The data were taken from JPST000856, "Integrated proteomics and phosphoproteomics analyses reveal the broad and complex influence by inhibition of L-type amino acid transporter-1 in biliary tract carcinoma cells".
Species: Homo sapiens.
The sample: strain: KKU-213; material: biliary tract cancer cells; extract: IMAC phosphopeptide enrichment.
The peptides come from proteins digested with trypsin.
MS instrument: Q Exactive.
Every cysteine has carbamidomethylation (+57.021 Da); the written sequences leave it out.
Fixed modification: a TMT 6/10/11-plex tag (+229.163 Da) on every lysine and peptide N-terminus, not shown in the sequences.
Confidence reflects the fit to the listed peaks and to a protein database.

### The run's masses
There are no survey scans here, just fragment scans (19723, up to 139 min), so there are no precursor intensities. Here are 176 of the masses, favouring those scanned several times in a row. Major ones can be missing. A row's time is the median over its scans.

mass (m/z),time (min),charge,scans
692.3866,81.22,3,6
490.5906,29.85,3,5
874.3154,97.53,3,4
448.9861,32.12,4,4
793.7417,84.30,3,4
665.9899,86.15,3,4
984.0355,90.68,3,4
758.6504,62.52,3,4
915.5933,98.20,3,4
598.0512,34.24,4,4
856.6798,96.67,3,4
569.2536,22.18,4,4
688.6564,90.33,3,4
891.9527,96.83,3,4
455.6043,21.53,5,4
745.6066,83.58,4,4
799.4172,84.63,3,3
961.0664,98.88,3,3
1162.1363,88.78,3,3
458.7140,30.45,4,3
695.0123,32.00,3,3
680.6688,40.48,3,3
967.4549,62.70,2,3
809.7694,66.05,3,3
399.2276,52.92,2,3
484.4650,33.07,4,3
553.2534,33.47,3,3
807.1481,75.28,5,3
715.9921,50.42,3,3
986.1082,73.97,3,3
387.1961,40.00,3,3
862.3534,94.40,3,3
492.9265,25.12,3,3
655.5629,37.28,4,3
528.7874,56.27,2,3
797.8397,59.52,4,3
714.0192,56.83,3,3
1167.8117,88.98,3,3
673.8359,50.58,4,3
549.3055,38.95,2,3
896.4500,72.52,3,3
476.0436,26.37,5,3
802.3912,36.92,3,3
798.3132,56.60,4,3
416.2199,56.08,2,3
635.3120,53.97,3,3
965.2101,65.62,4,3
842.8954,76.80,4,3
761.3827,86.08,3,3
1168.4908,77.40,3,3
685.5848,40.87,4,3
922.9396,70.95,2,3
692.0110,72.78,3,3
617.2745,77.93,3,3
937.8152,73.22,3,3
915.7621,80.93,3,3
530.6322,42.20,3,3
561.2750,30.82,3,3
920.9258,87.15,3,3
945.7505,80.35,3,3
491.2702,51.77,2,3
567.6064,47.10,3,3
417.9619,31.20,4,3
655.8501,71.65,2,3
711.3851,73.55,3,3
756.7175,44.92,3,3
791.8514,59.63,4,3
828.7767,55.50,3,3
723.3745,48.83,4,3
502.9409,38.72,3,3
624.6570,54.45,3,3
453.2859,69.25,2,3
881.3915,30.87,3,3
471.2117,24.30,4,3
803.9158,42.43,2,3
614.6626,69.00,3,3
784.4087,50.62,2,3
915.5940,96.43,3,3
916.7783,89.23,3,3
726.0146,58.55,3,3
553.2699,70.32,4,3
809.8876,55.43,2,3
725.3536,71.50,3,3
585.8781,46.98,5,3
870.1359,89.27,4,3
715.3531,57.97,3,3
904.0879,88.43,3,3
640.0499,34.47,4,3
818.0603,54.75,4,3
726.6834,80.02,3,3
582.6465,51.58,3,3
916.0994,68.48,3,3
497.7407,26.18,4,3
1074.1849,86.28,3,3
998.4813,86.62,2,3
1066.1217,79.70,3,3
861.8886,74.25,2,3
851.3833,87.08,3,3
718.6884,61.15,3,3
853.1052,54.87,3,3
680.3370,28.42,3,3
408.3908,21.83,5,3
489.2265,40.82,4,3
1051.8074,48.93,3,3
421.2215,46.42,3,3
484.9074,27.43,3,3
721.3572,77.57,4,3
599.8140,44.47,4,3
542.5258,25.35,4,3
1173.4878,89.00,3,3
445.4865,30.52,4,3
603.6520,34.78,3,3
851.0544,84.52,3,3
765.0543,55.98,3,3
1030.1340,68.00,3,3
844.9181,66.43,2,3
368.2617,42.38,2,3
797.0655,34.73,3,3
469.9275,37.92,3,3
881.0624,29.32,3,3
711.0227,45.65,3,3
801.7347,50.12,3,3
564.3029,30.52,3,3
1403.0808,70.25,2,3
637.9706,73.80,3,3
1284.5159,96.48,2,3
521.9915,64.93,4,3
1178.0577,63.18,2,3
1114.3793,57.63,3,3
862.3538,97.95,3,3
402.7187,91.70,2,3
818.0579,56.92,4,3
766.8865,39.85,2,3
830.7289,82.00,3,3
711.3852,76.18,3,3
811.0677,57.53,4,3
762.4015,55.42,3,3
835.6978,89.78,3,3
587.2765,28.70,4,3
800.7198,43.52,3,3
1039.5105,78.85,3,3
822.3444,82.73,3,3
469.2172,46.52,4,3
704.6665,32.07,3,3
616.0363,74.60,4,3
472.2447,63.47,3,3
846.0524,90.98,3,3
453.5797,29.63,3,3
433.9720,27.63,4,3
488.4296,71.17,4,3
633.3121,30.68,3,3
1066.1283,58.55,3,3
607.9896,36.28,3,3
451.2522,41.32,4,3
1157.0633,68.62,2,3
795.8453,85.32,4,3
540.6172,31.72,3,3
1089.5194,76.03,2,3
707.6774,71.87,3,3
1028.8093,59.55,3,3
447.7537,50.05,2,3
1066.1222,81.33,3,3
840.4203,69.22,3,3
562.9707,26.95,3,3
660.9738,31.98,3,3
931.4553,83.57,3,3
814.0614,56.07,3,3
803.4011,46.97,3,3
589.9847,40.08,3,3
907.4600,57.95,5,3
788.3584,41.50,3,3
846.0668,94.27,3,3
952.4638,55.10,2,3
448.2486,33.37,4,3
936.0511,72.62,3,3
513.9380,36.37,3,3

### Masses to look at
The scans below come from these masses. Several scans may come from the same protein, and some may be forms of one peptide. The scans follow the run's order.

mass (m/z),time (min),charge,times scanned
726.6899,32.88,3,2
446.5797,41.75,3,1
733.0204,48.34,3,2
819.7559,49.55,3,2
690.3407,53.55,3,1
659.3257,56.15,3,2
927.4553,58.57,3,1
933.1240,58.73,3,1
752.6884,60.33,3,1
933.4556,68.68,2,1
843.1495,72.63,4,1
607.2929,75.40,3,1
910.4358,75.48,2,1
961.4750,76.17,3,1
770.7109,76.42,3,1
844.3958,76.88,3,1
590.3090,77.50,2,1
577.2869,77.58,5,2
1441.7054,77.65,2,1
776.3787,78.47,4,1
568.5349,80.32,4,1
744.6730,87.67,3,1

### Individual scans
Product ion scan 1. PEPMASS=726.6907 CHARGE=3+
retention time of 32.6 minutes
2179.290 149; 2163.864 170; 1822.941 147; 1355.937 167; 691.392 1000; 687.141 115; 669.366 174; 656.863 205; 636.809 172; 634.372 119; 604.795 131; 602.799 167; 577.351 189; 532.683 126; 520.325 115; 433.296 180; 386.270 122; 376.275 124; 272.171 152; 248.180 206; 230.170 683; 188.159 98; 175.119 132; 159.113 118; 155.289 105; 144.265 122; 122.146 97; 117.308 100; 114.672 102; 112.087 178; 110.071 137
What each peak is: 376.275: y1 +K | 433.296: y2 +G | 520.325: y3 +S | 577.351: y4 +G | 634.372: y5 +G | 691.392: y6 +G | 386.270: b1 +R | 112.087: immonium R-17 | 230.170: cleaved tag
Top candidate: RTNSTGGSS(+79.97)GSSVGGGSGK
Conf.: 20%
Next best: RTNSTGGSSGS(+79.97)SVGGGSGK, probability 20%; RTNSTGGS(+79.97)SGSSVGGGSGK, probability 15%; RTNSTGGSSGSS(+79.97)VGGGSGK, probability 15%
Too few site-determining ions to place the modification firmly.
Source protein: ELKS/Rab6-interacting/CAST family member 1 (ERC1, Q8IUD2), if the peptide is right

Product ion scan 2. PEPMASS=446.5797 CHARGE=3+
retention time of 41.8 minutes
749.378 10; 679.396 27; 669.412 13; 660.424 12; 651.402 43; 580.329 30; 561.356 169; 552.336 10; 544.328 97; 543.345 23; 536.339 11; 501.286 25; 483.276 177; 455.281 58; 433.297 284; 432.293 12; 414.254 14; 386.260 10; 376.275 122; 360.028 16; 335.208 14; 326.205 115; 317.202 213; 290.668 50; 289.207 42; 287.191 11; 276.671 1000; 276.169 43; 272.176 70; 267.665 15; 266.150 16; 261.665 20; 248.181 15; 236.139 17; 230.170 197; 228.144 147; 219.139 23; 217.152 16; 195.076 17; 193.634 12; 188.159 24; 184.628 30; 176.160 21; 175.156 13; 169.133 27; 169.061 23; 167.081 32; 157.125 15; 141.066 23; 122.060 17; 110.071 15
What each peak is: 376.275: y1 +K | 433.297: y2 +G | 217.152: y2(2+) | 561.356: y3 +Q | 660.424: y4 +V | 317.202: b1 +S | 414.254: b2 +P | 543.345: y3-18 | 544.328: y3-17 | 483.276: b3-98 | 580.329: b4-98 | 679.396: b5-98 | 289.207: a1 | 386.260: a2 | 230.170: cleaved tag
Top candidate: SPS(+79.97)PVQGK
Conf.: 99%
Next best: -
Source protein: E3 ubiquitin-protein ligase ZFP91 (ZFP91, Q96JP5)

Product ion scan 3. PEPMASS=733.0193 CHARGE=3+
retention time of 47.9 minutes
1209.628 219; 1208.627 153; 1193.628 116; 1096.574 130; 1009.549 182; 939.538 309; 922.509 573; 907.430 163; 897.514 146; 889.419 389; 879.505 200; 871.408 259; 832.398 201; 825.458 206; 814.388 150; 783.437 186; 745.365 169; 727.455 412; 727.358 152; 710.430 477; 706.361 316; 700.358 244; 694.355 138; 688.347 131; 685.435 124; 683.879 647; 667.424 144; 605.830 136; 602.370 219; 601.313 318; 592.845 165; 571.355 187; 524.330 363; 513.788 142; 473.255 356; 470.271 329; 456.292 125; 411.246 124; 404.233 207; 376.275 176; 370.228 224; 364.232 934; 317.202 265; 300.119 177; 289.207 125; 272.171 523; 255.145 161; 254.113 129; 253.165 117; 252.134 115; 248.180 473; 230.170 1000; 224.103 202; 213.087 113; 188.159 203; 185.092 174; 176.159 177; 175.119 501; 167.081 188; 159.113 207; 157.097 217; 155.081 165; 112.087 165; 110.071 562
What each peak is: 175.119: y1 +R | 272.171: y2 +P | 727.455: y6 | 364.232: y6(2+) | 939.538: y8 +PD | 470.271: y8(2+) | 513.788: y9(2+) +S | 605.830: y11(2+) +PS | 706.361: y14(2+) +GSG | 317.202: b1 +S | 404.233: b2 +S | 255.145: y2-17 | 411.246: y3-17 | 524.330: y4-17 | 710.430: y6-17 | 825.458: y7-17 | 922.509: y8-17 | 1009.549: y9-17 | 1096.574: y10-17 | 1193.628: y11-17 | 473.255: b3-98 | 601.313: b4-98 | 688.347: b5-98 | 745.365: b6-98 | 832.398: b7-98 | 889.419: b8-98 | 289.207: a1 | 700.358: parent-98(3+) | 155.081: internal-GP | 157.097: internal-PS-28 | 167.081: internal-PS-18 | 185.092: internal-PS | 213.087: internal-PD | 300.119: internal-SPD | 456.292: internal-SVLR | 112.087: immonium R-17 | 230.170: cleaved tag
Top candidate: SSS(+79.97)QSGSGPSSPDSVLRPR
Conf.: 50%
Next best: SSSQS(+79.97)GSGPSSPDSVLRPR, probability 25%; SSSQSGS(+79.97)GPSSPDSVLRPR, probability 20%
Too few site-determining ions to place the modification firmly.
Source protein: Leucine-rich repeat and calponin homology domain-containing protein 4 (LRCH4, O75427)

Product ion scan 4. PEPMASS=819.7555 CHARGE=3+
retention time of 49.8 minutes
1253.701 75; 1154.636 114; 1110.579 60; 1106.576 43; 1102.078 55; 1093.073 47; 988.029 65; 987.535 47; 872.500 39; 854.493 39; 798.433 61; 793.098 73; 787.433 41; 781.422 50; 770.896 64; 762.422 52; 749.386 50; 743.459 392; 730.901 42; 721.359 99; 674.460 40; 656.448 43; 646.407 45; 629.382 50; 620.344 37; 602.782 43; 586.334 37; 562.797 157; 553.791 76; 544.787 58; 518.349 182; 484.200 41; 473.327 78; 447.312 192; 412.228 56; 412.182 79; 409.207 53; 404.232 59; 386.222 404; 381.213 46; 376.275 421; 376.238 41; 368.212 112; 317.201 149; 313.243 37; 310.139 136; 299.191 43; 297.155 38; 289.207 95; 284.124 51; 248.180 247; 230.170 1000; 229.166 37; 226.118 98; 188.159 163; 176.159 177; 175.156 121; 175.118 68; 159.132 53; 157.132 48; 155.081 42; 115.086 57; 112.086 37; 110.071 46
What each peak is: 376.275: y1 +K | 447.312: y2 +A | 518.349: y3 +A | 646.407: y4 +Q | 743.459: y5 +P | 872.500: y6 +Q(+0.98) | 1154.636: y9 +PGQ | 1253.701: y10 +V | 317.201: b1 +S | 404.232: b2 +S | 602.782: b9(2+) | 629.382: y4-17 | 386.222: b2-18 | 1106.576: b9-98 | 553.791: b9-98(2+) | 289.207: a1 | 376.238: a2 | 297.155: internal-PQA | 310.139: internal-PPD | 409.207: internal-PPDV | 412.182: internal-PGQQ(+0.98) | 112.086: immonium R-17 | 230.170: cleaved tag
Top candidate: SSPS(+79.97)ARPPDVPGQQ(+0.98)PQAAK
Conf.: 75%
Next best: SSPS(+79.97)ARPPDVPGQ(+0.98)QPQAAK, probability 10%
Source protein: E3 ubiquitin-protein ligase ZFP91 (ZFP91, Q96JP5)

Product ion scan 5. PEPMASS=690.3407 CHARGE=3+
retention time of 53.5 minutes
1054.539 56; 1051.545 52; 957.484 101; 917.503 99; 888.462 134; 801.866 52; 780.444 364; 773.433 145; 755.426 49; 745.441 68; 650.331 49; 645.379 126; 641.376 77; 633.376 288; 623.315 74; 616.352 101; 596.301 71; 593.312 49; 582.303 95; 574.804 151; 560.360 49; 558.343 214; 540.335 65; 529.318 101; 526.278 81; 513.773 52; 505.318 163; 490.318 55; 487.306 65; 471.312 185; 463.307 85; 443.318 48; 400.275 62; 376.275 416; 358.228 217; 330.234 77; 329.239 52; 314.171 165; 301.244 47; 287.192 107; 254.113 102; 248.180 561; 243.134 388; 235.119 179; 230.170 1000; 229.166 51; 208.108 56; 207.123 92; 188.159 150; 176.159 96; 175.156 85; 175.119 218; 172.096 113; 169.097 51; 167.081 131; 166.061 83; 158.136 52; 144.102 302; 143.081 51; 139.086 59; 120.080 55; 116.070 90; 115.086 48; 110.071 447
What each peak is: 376.275: y1 +K | 505.318: y2 +E | 633.376: y3 +Q | 780.444: y4 +F | 917.503: y5 +H | 287.192: b1 +G | 358.228: b2 +A | 471.312: b3 +L | 558.343: b4 +S | 645.379: b5 +S | 773.433: b6 +Q | 888.462: b7 +D | 487.306: y2-18 | 616.352: y3-17 | 540.335: b4-18 | 755.426: b6-18 | 957.484: b8-98 | 1054.539: b9-98 | 596.301: b10-98(2+) | 330.234: a2 | 443.318: a3 | 745.441: a6 | 207.123: internal-PH-28 | 235.119: internal-PH | 110.071: immonium H | 120.080: immonium F | 230.170: cleaved tag
Top candidate: GALSSQDS(+79.97)PHFQEK
Conf.: 99%
Next best: -
Source protein: Zinc finger protein 286A (ZNF286A, Q9HBT8)

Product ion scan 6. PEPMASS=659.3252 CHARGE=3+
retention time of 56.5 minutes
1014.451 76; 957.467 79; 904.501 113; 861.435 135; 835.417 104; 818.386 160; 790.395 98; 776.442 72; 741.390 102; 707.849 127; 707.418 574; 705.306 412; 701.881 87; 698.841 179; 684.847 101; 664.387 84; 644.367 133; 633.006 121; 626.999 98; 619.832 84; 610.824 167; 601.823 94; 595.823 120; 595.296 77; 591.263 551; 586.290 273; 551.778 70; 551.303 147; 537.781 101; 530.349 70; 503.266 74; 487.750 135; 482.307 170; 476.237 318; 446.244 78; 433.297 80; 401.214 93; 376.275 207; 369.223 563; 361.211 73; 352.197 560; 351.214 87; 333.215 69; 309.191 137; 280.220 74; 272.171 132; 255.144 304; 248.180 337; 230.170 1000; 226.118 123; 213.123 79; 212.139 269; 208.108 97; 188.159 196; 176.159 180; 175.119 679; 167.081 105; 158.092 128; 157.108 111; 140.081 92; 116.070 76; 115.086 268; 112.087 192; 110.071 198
What each peak is: 175.119: y1 +R | 272.171: y2 +P | 369.223: y3 +P | 482.307: y4 +L | 707.418: y6 +PQ | 361.211: b1 +M | 476.237: b2 +D | 591.263: b3 +D | 705.306: b4 +N | 818.386: b5 +L | 487.750: b6(2+) +R | 551.778: b7(2+) +Q | 157.108: y1-18 | 158.092: y1-17 | 255.144: y2-17 | 351.214: y3-18 | 352.197: y3-17 | 776.442: y7-98 | 904.501: y8-98 | 644.367: y11-98(2+) | 684.847: y11-17(2+) | 701.881: y12-98(2+) | 957.467: b6-17 | 586.290: b8-98(2+) | 698.841: b10-98(2+) | 333.215: a1 | 790.395: a5 | 226.118: internal-PQ | 112.087: immonium R-17 | 230.170: cleaved tag
Top candidate: MDDNLRQS(+79.97)PQLPPR
Conf.: 99%
Next best: -
Source protein: Metaxin-3 (MTX3, Q5HYI7)

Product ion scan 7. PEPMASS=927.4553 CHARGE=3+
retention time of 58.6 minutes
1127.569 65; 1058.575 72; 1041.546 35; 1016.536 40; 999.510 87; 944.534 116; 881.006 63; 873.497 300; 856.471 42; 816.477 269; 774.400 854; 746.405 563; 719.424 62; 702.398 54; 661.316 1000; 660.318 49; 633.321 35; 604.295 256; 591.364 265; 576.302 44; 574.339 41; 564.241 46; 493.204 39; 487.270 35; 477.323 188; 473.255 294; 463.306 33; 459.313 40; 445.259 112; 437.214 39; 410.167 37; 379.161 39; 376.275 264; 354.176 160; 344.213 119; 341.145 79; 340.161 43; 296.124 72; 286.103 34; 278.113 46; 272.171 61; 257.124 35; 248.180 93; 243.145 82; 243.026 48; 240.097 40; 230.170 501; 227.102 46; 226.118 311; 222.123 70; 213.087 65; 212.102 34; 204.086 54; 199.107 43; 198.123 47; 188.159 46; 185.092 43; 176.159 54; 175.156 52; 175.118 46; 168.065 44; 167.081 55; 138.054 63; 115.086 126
What each peak is: 376.275: y1 +K | 477.323: y2 +T | 591.364: y3 +N | 719.424: y4 +Q | 816.477: y5 +P | 873.497: y6 +G | 944.534: y7 +A | 1058.575: y8 +N | 344.213: b1 +N | 473.255: b2 +E | 604.295: b3 +M | 661.316: b4 +G | 774.400: b5 +I | 999.510: b7 +PQ | 1127.569: b8 +Q | 459.313: y2-18 | 574.339: y3-17 | 702.398: y4-17 | 856.471: y6-17 | 1041.546: y8-17 | 445.259: a2 | 576.302: a3 | 633.321: a4 | 746.405: a5 | 198.123: internal-PQ-28 | 199.107: internal-PE-28 | 226.118: internal-PQ | 227.102: internal-PE | 257.124: internal-QQ | 340.161: internal-PQN | 341.145: internal-PEN | 354.176: internal-PQQ | 230.170: cleaved tag
Top candidate: NEMGIPQQTTS(+79.97)PENAGPQNTK
Conf.: 65%
Next best: NEMGIPQQTT(+79.97)SPENAGPQNTK, probability 15%; NEMGIPQQT(+79.97)TSPENAGPQNTK, probability 10%
Too few site-determining ions to place the modification firmly.
Source protein: Disks large-associated protein 5 (DLGAP5, Q15398)

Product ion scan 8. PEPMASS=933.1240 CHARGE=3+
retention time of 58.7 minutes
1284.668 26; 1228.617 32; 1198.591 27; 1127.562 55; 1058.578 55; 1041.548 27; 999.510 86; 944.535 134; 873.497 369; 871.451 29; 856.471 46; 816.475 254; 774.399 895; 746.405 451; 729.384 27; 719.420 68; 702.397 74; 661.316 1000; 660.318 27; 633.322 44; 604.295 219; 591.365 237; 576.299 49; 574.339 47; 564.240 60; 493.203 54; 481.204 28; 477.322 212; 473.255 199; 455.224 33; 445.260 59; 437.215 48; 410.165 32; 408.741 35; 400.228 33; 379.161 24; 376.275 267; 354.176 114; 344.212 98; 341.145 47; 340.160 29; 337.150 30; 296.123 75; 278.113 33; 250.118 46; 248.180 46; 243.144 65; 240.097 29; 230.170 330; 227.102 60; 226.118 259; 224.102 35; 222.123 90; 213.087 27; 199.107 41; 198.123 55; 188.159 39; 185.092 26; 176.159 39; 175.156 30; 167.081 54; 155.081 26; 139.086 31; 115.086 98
What each peak is: 376.275: y1 +K | 477.322: y2 +T | 591.365: y3 +N | 719.420: y4 +Q | 816.475: y5 +P | 408.741: y5(2+) | 873.497: y6 +G | 944.535: y7 +A | 1058.578: y8 +N | 344.212: b1 +N | 473.255: b2 +E | 604.295: b3 +M | 661.316: b4 +G | 774.399: b5 +I | 871.451: b6 +P | 999.510: b7 +Q | 1127.562: b8 +Q | 574.339: y3-17 | 702.397: y4-17 | 400.228: y5-17(2+) | 856.471: y6-17 | 1041.548: y8-17 | 445.260: a2 | 576.299: a3 | 633.322: a4 | 746.405: a5 | 155.081: internal-GP | 198.123: internal-PQ-28 | 226.118: internal-PQ | 340.160: internal-PQN | 354.176: internal-PQQ | 230.170: cleaved tag
Top candidate: NEMGIPQQT(+79.97)TSP(+15.99)ENAGPQNTK via the M+1 peak
Conf.: 99%
Next best: -
Source protein: Disks large-associated protein 5 (DLGAP5, Q15398)

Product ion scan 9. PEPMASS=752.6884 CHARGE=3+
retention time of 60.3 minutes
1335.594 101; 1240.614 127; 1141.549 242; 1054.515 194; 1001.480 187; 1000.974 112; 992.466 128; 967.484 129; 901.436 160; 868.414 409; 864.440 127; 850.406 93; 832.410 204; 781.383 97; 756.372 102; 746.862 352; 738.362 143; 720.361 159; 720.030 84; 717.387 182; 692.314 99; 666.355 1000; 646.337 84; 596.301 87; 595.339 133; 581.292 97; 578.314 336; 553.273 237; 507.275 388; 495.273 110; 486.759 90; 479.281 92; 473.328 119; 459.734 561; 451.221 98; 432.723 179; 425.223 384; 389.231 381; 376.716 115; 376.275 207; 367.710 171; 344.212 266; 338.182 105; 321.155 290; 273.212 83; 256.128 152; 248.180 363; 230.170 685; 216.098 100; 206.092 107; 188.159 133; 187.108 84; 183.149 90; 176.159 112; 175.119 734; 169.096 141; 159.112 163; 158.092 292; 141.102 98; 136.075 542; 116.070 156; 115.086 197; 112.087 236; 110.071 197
What each peak is: 175.119: y1 +R | 338.182: y2 +Y | 553.273: y4 +SQ | 666.355: y5 +I | 781.383: y6 +D | 868.414: y7 +S | 967.484: y8 +V | 1054.515: y9 +S | 1141.549: y10 +S | 1240.614: y11 +V | 344.212: b1 +N | 507.275: b2 +Y | 578.314: b3 +A | 367.710: b4(2+) +R | 425.223: b5(2+) +D | 158.092: y1-17 | 321.155: y2-17 | 850.406: y7-18 | 717.387: b4-17 | 832.410: b5-17 | 459.734: b6-98(2+) | 596.301: b9-98(2+) | 746.862: b12-98(2+) | 479.281: a2 | 720.030: parent-98(3+) | 159.112: internal-VS-28 | 169.096: internal-VS-18 | 187.108: internal-VS | 216.098: internal-SQ | 112.087: immonium R-17 | 136.075: immonium Y | 230.170: cleaved tag | 720.361: parent-98(3+) isotope
Top candidate: NYARDS(+79.97)VSSVSDISQYR
Conf.: 99%
Next best: -
Source protein: Epidermal growth factor receptor kinase substrate 8 (EPS8, Q12929)

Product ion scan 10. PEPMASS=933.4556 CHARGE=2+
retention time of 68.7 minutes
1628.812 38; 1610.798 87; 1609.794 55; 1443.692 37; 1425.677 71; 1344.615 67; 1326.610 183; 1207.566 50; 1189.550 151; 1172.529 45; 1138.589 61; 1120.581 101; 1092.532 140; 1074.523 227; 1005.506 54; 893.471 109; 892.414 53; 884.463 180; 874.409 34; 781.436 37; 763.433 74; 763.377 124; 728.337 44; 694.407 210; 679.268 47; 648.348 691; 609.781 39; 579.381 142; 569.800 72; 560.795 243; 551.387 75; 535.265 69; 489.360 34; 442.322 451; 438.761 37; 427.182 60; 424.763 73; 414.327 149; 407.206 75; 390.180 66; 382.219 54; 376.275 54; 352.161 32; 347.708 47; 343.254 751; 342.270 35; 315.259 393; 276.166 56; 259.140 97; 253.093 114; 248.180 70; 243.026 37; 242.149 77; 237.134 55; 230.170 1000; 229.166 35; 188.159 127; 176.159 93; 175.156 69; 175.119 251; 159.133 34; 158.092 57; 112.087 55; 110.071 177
What each peak is: 175.119: y1 +R | 276.166: y2 +T | 407.206: y3 +M | 535.265: y4 +Q | 648.348: y5 +L | 763.377: y6 +D | 892.414: y7 +E | 1005.506: y8 +L | 343.254: b1 +L | 442.322: b2 +V | 579.381: b3 +H | 694.407: b4 +D | 609.781: b8(2+) | 158.092: y1-17 | 259.140: y2-17 | 390.180: y3-17 | 874.409: y7-18 | 1074.523: y9-98 | 1189.550: y10-98 | 1326.610: y11-98 | 1425.677: y12-98 | 763.433: b5-98 | 438.761: b6-98(2+) | 1120.581: b8-98 | 560.795: b8-98(2+) | 315.259: a1 | 414.327: a2 | 551.387: a3 | 884.463: parent-98(2+) | 237.134: internal-VH | 242.149: internal-LQ | 253.093: internal-HD | 352.161: internal-VHD | 110.071: immonium H | 112.087: immonium R-17 | 230.170: cleaved tag
Top candidate: LVHDS(+79.97)LEDLQMTR
Conf.: 99%
Next best: -
Source protein: Polyamine-transporting ATPase 13A3 (ATP13A3, Q9H7F0)

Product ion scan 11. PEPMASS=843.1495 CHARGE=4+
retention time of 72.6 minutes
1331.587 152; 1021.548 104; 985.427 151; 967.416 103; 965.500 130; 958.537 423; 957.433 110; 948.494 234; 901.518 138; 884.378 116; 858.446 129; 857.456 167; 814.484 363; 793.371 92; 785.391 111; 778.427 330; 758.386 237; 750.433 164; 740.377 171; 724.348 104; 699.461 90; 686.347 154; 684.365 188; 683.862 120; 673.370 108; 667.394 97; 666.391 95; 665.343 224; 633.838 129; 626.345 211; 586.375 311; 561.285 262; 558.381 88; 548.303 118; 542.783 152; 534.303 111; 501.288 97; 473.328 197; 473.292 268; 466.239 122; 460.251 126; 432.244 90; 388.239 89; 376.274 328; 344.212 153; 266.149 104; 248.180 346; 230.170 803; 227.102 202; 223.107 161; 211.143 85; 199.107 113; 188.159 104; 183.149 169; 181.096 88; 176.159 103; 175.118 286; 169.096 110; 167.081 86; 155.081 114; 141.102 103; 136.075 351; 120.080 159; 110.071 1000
What each peak is: 175.118: y1 +R | 466.239: y4 +GSF | 626.345: y9(2+) | 683.862: y10(2+) +D | 473.292: b3 +GSV | 586.375: b4 +I | 699.461: b5 +L | 814.484: b6 +D | 901.518: b7 +S | 958.537: b8 +G | 548.303: b9(2+) +H | 558.381: a4 | 673.370: internal-KGEE | 110.071: immonium H | 120.080: immonium F | 230.170: cleaved tag | 684.365: y10(2+) isotope
Top candidate: GSVILDSGHLS(+79.97)TASS(+79.97)SDDLKGEEGSFR
Conf.: 10%
Next best: GSVILDSGHLS(+79.97)TAS(+79.97)SSDDLKGEEGSFR, probability 10%; GSVILDSGHLS(+79.97)T(+79.97)ASSSDDLKGEEGSFR, probability 10%; GSVILDSGHLS(+79.97)TASSS(+79.97)DDLKGEEGSFR, probability 10%
Too few site-determining ions to place the modification firmly.
Source protein: Unconventional myosin-XVIIIa (MYO18A, Q92614), if the peptide is right

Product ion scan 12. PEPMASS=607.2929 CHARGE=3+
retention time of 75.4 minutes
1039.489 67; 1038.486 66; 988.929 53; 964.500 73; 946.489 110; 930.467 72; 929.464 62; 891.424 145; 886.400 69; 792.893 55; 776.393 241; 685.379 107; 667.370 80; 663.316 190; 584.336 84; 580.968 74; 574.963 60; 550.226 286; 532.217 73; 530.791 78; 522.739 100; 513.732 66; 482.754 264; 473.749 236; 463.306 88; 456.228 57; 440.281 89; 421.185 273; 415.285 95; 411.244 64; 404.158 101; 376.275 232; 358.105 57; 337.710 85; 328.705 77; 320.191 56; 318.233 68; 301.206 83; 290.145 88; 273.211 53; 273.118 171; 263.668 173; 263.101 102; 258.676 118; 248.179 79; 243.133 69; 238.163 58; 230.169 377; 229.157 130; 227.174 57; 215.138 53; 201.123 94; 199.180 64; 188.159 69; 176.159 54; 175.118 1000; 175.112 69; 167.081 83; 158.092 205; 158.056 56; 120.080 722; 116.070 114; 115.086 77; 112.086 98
What each peak is: 175.118: y1 +R | 290.145: y2 +D | 421.185: y3 +M | 550.226: y4 +E | 663.316: y5 +L | 776.393: y6 +L | 891.424: y7 +D | 1038.486: y8 +F | 301.206: b1 +A | 229.157: b2(2+) +R | 522.739: b7(2+) | 158.092: y1-17 | 273.118: y2-17 | 404.158: y3-17 | 532.217: y4-18 | 440.281: b2-17 | 263.668: b3-98(2+) | 946.489: b7-98 | 473.749: b7-98(2+) | 513.732: b7-18(2+) | 273.211: a1 | 199.180: internal-LL-28 | 215.138: internal-LE-28 | 227.174: internal-LL | 243.133: internal-LE | 263.101: internal-FD | 112.086: immonium R-17 | 120.080: immonium F | 230.169: cleaved tag | 1039.489: y8 isotope
Top candidate: ARS(+79.97)GTFDLLEMDR
Conf.: 90%
Next best: ARSGT(+79.97)FDLLEMDR, probability 10%
Too few site-determining ions to place the modification firmly.
Source protein: 4'-phosphopantetheine phosphatase (PANK4, Q9NVE7)

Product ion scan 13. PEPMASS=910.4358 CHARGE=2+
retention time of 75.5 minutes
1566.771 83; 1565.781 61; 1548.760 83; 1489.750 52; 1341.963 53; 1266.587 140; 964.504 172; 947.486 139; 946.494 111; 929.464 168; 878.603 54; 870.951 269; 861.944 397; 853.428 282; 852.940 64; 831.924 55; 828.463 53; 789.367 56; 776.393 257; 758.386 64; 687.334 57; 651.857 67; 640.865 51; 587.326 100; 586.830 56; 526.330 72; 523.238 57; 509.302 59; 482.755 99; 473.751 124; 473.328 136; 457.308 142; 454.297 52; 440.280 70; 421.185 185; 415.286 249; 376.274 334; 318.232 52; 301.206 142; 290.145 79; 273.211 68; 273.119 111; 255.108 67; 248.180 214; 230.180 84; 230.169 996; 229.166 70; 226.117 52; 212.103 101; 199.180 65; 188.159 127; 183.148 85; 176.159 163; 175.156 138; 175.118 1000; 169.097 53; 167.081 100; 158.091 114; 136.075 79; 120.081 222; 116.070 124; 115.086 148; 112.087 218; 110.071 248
Same neutral mass as scan 12, at another charge and at about the same time. Recurring here: that scan's b1, y1, y2, y3 and y6.
What each peak is: 175.118: y1 +R | 290.145: y2 +D | 421.185: y3 +M | 776.393: y6 +LLE | 301.206: b1 +A | 457.308: b2 +R | 158.091: y1-17 | 273.119: y2-17 | 758.386: y6-18 | 440.280: b2-17 | 526.330: b3-98 | 946.494: b7-98 | 473.751: b7-98(2+) | 586.830: b9-98(2+) | 273.211: a1 | 112.087: immonium R-17 | 120.081: immonium F | 230.169: cleaved tag
Top candidate: ARS(+79.97)GTFDLLEMDR
Conf.: 80%
Next best: ARSGT(+79.97)FDLLEMDR, probability 15%
Too few site-determining ions to place the modification firmly.
Source protein: 4'-phosphopantetheine phosphatase (PANK4, Q9NVE7)

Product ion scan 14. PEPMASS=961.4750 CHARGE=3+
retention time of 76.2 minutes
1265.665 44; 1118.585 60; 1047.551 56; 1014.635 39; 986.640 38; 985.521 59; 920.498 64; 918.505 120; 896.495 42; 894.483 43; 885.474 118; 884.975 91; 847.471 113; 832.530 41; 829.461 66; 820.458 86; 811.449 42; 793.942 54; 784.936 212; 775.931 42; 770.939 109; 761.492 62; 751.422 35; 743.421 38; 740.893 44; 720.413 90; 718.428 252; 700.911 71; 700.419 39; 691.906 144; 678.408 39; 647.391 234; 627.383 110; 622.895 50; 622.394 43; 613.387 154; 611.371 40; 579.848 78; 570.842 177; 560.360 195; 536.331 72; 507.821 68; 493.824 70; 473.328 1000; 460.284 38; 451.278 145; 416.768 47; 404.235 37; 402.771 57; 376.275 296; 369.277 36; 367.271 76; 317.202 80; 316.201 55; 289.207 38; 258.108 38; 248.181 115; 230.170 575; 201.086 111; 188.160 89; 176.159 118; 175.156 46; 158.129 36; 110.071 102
What each peak is: 376.275: y1 +K | 473.328: y2 +P | 560.360: y3 +S | 647.391: y4 +S | 718.428: y5 +A | 847.471: y6 +E | 918.505: y7 +A | 1047.551: y8 +E | 1118.585: y9 +A | 317.202: b1 +S | 404.235: b2 +S | 761.492: b3 +K | 832.530: b4 +A | 416.768: b4(2+) | 700.419: y5-18 | 829.461: y6-18 | 451.278: b5-98(2+) | 1014.635: b6-98 | 507.821: b6-98(2+) | 536.331: b7-98(2+) | 740.893: b10-98(2+) | 289.207: a1 | 201.086: internal-EA | 258.108: internal-GEA | 230.170: cleaved tag
Top candidate: SSKAS(+79.97)LGS(+79.97)LEGEAEAEASSPK
Conf.: 99%
Next best: -
Source protein: Neuroblast differentiation-associated protein AHNAK (AHNAK, Q09666)

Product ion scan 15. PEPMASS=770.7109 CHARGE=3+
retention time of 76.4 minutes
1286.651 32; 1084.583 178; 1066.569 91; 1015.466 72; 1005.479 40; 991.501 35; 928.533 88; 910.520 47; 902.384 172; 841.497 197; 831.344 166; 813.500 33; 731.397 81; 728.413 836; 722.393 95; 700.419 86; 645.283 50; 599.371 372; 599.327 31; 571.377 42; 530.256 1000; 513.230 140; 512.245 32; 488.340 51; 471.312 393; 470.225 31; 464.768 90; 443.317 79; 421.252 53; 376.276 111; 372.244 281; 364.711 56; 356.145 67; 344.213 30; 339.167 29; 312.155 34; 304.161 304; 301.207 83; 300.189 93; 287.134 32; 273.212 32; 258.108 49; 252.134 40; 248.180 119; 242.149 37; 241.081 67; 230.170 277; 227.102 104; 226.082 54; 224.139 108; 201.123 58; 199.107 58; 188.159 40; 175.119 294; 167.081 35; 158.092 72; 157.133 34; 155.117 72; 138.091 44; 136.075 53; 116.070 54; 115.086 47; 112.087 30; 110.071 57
What each peak is: 175.119: y1 +R | 304.161: y2 +E | 530.256: y4 +PE | 645.283: y5 +D | 831.344: y7 +GE | 902.384: y8 +A | 1015.466: y9 +L | 301.207: b1 +A | 372.244: b2 +A | 471.312: b3 +V | 599.371: b4 +Q | 728.413: b5 +E | 841.497: b6 +L | 928.533: b7 +S | 158.092: y1-17 | 287.134: y2-17 | 512.245: y4-18 | 513.230: y4-17 | 910.520: b7-18 | 1084.583: b9-98 | 273.212: a1 | 443.317: a3 | 571.377: a4 | 700.419: a5 | 813.500: a6 | 199.107: internal-PE-28 | 201.123: internal-LS | 227.102: internal-PE | 242.149: internal-LAG | 258.108: internal-QE | 356.145: internal-PEE | 112.087: immonium R-17 | 230.170: cleaved tag
Top candidate: AAVQELSSS(+79.97)ILAGEDPEER
Conf.: 70%
Next best: AAVQELSS(+79.97)SILAGEDPEER, probability 25%
Too few site-determining ions to place the modification firmly.
Source protein: Presenilin-1 (PSEN1, P49768)

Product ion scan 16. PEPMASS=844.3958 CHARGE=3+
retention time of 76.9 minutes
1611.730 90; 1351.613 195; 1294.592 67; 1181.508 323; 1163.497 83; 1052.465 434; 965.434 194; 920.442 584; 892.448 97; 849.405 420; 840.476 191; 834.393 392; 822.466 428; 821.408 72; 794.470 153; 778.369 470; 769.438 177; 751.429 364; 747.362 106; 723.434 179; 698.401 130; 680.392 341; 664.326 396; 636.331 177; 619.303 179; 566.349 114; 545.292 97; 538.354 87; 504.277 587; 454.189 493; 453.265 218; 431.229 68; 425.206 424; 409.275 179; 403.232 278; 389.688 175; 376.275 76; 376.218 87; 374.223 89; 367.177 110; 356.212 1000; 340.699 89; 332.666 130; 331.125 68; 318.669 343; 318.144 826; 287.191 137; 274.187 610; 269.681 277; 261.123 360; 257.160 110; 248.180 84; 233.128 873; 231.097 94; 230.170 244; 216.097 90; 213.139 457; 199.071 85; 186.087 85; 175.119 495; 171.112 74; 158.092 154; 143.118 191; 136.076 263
What each peak is: 175.119: y1 +R | 274.187: y2 +V | 403.232: y3 +E | 504.277: y4 +T | 619.303: y5 +D | 747.362: y6 +Q | 834.393: y7 +S | 965.434: y8 +M | 1052.465: y9 +S | 1181.508: y10 +E | 1294.592: y11 +I | 1351.613: y12 +G | 1611.730: y14 +PY | 287.191: b1 +G | 454.189: b2 +S(+79.97) | 664.326: b4 +PL | 778.369: b5 +N | 849.405: b6 +A | 920.442: b7 +A | 158.092: y1-17 | 257.160: y2-17 | 1163.497: y10-18 | 356.212: b2-98 | 453.265: b3-98 | 566.349: b4-98 | 680.392: b5-98 | 751.429: b6-98 | 822.466: b7-98 | 636.331: a4 | 821.408: a6 | 892.448: a7 | 143.118: internal-GI-28 | 171.112: internal-GI | 186.087: internal-NA | 216.097: internal-SQ | 231.097: internal-TE | 233.128: internal-PY-28 | 261.123: internal-PY | 318.144: internal-PYG | 331.125: internal-SQD | 431.229: internal-PYGI | 136.076: immonium Y | 230.170: cleaved tag
Top candidate: GS(+79.97)PLNAAPYGIESMSQDTEVR
Conf.: 99%
Next best: -
Source protein: Tyrosine-protein phosphatase non-receptor type 1 (PTPN1, P18031)

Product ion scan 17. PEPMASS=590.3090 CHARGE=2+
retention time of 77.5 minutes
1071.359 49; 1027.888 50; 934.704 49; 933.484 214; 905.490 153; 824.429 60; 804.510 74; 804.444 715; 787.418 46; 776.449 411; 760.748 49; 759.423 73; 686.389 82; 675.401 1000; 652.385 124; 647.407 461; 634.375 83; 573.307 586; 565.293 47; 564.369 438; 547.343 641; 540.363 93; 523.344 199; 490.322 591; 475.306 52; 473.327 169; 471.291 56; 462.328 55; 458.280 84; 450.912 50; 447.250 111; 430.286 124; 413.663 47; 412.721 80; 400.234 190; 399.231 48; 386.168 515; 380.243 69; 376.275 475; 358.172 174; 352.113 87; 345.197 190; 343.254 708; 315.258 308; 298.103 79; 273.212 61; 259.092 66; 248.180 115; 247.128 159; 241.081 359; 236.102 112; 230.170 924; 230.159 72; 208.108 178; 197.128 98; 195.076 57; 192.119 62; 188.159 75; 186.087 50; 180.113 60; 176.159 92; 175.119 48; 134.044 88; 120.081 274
What each peak is: no assignments
Top candidate: unknown

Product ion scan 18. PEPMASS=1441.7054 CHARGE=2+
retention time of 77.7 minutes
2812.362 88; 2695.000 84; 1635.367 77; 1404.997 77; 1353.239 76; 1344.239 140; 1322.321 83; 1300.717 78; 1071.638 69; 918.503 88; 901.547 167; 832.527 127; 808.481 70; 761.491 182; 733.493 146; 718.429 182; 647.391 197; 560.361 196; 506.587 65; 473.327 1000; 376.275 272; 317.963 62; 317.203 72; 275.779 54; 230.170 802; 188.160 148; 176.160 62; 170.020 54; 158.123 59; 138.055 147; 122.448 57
Same neutral mass as scan 14, in a different charge state. Shared peaks include that scan's b3, b4, y1, y2, y3, y4, y5 and y7.
What each peak is: 376.275: y1 +K | 473.327: y2 +P | 560.361: y3 +S | 647.391: y4 +S | 718.429: y5 +A | 918.503: y7 +AE | 317.203: b1 +S | 761.491: b3 +SK | 832.527: b4 +A | 901.547: b5-98 | 733.493: a3 | 230.170: cleaved tag
Top candidate: SSKAS(+79.97)LGS(+79.97)LEGEAEAEASSPK
Conf.: 98%
Next best: -
Source protein: Neuroblast differentiation-associated protein AHNAK (AHNAK, Q09666)

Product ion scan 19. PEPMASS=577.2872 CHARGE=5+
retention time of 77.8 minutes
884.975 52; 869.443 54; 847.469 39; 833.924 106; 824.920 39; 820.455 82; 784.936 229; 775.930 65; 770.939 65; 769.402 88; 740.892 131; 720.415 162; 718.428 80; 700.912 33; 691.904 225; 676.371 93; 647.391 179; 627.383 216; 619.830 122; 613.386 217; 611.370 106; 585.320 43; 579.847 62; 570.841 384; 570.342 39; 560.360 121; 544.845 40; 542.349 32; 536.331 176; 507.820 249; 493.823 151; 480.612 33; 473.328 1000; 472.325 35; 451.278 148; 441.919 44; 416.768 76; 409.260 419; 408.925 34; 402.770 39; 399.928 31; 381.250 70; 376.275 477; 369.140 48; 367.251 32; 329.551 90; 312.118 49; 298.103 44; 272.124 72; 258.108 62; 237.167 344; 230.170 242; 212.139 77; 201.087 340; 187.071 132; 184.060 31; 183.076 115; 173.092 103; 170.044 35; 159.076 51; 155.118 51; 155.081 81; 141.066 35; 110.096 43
The same neutral mass as scan 18, in a different charge state and at about the same time. The peaks in common include that scan's y1, y2, y3, y4 and y5.
What each peak is: 376.275: y1 +K | 473.328: y2 +P | 237.167: y2(2+) | 560.360: y3 +S | 647.391: y4 +S | 718.428: y5 +A | 847.469: y6 +E | 381.250: b3(2+) +SSK | 416.768: b4(2+) +A | 585.320: b7(2+) +S(+79.97)LG | 542.349: y3-18 | 451.278: b5-98(2+) | 507.820: b6-98(2+) | 536.331: b7-98(2+) | 619.830: b8-98(2+) | 676.371: b9-98(2+) | 740.892: b10-98(2+) | 769.402: b11-98(2+) | 833.924: b12-98(2+) | 869.443: b13-98(2+) | 141.066: internal-AS-18 | 159.076: internal-AS | 173.092: internal-EA-28 | 183.076: internal-EA-18 | 187.071: internal-EG | 201.087: internal-EA | 258.108: internal-GEA | 272.124: internal-AEA | 230.170: cleaved tag
Top candidate: SSKAS(+79.97)LGS(+79.97)LEGEAEAEASSPK
Conf.: 95%
Next best: -
Source protein: Neuroblast differentiation-associated protein AHNAK (AHNAK, Q09666)

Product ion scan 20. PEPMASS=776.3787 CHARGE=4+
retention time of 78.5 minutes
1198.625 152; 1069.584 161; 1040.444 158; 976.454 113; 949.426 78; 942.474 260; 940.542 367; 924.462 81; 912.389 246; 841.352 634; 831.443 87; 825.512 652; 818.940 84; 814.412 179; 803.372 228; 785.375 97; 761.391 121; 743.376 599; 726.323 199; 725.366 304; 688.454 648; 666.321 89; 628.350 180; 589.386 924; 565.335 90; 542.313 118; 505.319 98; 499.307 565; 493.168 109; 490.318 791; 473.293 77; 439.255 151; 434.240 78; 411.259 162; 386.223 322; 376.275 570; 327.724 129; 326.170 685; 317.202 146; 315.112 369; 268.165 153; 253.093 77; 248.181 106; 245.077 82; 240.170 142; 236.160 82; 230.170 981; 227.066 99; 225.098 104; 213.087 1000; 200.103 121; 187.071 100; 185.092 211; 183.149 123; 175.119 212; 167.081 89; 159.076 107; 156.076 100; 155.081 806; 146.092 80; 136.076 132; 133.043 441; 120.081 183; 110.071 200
What each peak is: 376.275: y1 +K | 490.318: y2 +N | 589.386: y3 +V | 688.454: y4 +V | 825.512: y5 +H | 317.202: b1 +S | 726.323: b4 +S(+79.97)IE | 841.352: b5 +D | 912.389: b6 +A | 1040.444: b7 +Q | 473.293: y2-17 | 386.223: b2-98 | 499.307: b3-98 | 628.350: b4-98 | 743.376: b5-98 | 814.412: b6-98 | 942.474: b7-98 | 155.081: internal-PG | 159.076: internal-DA-28 | 185.092: internal-PD-28 | 187.071: internal-DA | 200.103: internal-AQ | 213.087: internal-PD | 227.066: internal-ED-18 | 245.077: internal-ED | 268.165: internal-PGL | 315.112: internal-CPG | 326.170: internal-LPD | 439.255: internal-LPDL | 110.071: immonium H | 133.043: immonium C(cam) | 230.170: cleaved tag
Top candidate: SS(+79.97)IEDAQCPGLPDLIEENHVVNK
Conf.: 98%
Next best: -
Source protein: Disks large-associated protein 5 (DLGAP5, Q15398)

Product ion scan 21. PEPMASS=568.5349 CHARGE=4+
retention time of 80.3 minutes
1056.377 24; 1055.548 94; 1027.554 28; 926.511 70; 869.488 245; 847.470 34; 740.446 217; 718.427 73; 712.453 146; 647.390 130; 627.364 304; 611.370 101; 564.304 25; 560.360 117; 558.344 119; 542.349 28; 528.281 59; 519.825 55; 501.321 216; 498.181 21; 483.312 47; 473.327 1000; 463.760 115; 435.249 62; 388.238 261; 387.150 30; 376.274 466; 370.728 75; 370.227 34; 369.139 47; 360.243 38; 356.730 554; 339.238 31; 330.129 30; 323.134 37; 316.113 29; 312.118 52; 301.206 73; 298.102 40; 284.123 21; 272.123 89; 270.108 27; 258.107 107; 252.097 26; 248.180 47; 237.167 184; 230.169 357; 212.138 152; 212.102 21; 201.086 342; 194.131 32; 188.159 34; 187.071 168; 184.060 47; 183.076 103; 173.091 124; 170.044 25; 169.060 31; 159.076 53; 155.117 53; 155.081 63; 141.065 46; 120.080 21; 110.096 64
Relative to scan 18, this peptide measures about 611.29 Da lighter. Recurring here: that scan's y1, y2, y3, y4 and y5.
What each peak is: 376.274: y1 +K | 473.327: y2 +P | 237.167: y2(2+) | 560.360: y3 +S | 647.390: y4 +S | 718.427: y5 +A | 847.470: y6 +E | 301.206: b1 +A | 388.238: b2 +S | 501.321: b3 +L | 558.344: b4 +G | 542.349: y3-18 | 370.227: b2-18 | 483.312: b3-18 | 627.364: b5-98 | 740.446: b6-98 | 869.488: b7-98 | 926.511: b8-98 | 1055.548: b9-98 | 360.243: a2 | 141.065: internal-AS-18 | 159.076: internal-AS | 169.060: internal-EG-18 | 173.091: internal-EA-28 | 183.076: internal-EA-18 | 187.071: internal-EG | 201.086: internal-EA | 258.107: internal-GEA | 272.123: internal-AEA | 298.102: internal-EGE-18 | 312.118: internal-EAE-18 | 316.113: internal-EGE | 330.129: internal-EAE | 387.150: internal-EGEA | 230.169: cleaved tag
Top candidate: ASLGS(+79.97)LEGEAEAEASSPK
Conf.: 99%
Next best: -
Source protein: Neuroblast differentiation-associated protein AHNAK (AHNAK, Q09666)

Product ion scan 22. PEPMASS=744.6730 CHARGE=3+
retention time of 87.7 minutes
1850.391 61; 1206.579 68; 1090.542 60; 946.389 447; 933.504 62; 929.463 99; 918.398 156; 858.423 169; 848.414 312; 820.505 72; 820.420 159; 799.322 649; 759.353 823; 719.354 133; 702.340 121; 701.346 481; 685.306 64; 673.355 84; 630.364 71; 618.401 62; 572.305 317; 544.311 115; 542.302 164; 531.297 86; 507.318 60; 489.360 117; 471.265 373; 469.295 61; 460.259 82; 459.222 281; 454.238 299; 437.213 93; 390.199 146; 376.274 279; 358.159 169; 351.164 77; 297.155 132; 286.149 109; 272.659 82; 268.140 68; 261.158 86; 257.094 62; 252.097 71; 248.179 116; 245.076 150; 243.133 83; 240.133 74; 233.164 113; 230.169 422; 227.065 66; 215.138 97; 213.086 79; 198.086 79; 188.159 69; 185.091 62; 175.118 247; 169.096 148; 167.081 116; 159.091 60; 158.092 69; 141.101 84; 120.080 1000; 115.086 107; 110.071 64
What each peak is: 175.118: y1 +R | 471.265: y4 +PAQ | 542.302: y5 +A | 759.353: y7 +GC | 858.423: y8 +V | 929.463: y9 +A | 390.199: b1 +C | 799.322: b4 +S(+79.97)LE | 946.389: b5 +F | 158.092: y1-17 | 286.149: y2-17 | 454.238: y4-17 | 685.306: y6-17 | 459.222: b2-98 | 572.305: b3-98 | 701.346: b4-98 | 848.414: b5-98 | 1090.542: b7-98 | 918.398: a5 | 141.101: internal-AP-28 | 169.096: internal-AP | 215.138: internal-LE-28 | 227.065: internal-ED-18 | 233.164: internal-FL-28 | 240.133: internal-APA | 243.133: internal-LE | 245.076: internal-ED | 261.158: internal-FL | 297.155: internal-PAQ | 358.159: internal-LED | 120.080: immonium F | 230.169: cleaved tag
Top candidate: CS(+79.97)LEFLEDAVGCAPAQR
Conf.: 99%
Next best: -
Source protein: CDK5 and ABL1 enzyme substrate 2 (CABLES2, Q9BTV7)

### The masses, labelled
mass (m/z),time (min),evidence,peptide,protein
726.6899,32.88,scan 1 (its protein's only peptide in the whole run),RTNSTGGSS(+79.97)GSSVGGGSGK (only a guess),"ERC1, if the peptide is right (rests on one peptide)"
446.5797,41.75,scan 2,SPS(+79.97)PVQGK,ZFP91
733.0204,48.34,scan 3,SSS(+79.97)QSGSGPSSPDSVLRPR (site uncertain),LRCH4
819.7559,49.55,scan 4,SSPS(+79.97)ARPPDVPGQQ(+0.98)PQAAK (uncertain),ZFP91
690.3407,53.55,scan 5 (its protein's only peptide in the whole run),GALSSQDS(+79.97)PHFQEK,ZNF286A (rests on one peptide)
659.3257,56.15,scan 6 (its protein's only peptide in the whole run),MDDNLRQS(+79.97)PQLPPR,MTX3 (rests on one peptide)
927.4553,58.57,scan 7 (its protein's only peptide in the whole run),NEMGIPQQTTS(+79.97)PENAGPQNTK (site uncertain),DLGAP5 (rests on one peptide)
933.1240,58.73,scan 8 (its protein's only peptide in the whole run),NEMGIPQQT(+79.97)TSP(+15.99)ENAGPQNTK via the M+1 peak,DLGAP5 (rests on one peptide)
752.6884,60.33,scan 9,NYARDS(+79.97)VSSVSDISQYR,EPS8
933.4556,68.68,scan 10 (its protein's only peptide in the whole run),LVHDS(+79.97)LEDLQMTR,ATP13A3 (rests on one peptide)
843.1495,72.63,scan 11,GSVILDSGHLS(+79.97)TASS(+79.97)SDDLKGEEGSFR (only a guess),"MYO18A, if the peptide is right"
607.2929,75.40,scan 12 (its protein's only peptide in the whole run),ARS(+79.97)GTFDLLEMDR (site uncertain),PANK4 (rests on one peptide)
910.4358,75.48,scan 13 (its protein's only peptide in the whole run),ARS(+79.97)GTFDLLEMDR (site uncertain),PANK4 (rests on one peptide)
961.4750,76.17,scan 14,SSKAS(+79.97)LGS(+79.97)LEGEAEAEASSPK,AHNAK
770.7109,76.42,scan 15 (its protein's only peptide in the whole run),AAVQELSSS(+79.97)ILAGEDPEER (site uncertain),PSEN1 (rests on one peptide)
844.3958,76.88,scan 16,GS(+79.97)PLNAAPYGIESMSQDTEVR,PTPN1
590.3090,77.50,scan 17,unknown,-
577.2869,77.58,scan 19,SSKAS(+79.97)LGS(+79.97)LEGEAEAEASSPK,AHNAK
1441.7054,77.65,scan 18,SSKAS(+79.97)LGS(+79.97)LEGEAEAEASSPK,AHNAK
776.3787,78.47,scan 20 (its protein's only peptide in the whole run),SS(+79.97)IEDAQCPGLPDLIEENHVVNK,DLGAP5 (rests on one peptide)
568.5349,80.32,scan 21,ASLGS(+79.97)LEGEAEAEASSPK,AHNAK
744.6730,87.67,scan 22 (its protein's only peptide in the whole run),CS(+79.97)LEFLEDAVGCAPAQR,CABLES2 (rests on one peptide)

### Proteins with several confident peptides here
- Scans 2 and 4: 2 peptides of E3 ubiquitin-protein ligase ZFP91 (ZFP91, Q96JP5). These scans cover residues 82-108 of its 570 residues.
- Scans 7, 8 and 20: 2 peptides of Disks large-associated protein 5 (DLGAP5, Q15398). These scans cover residues 652-672 and 689-711 of its 846 residues.
- Scans 14, 18, 19 and 21: 2 peptides of Neuroblast differentiation-associated protein AHNAK (AHNAK, Q09666). These scans cover residues 5745-5765 of its 5890 residues.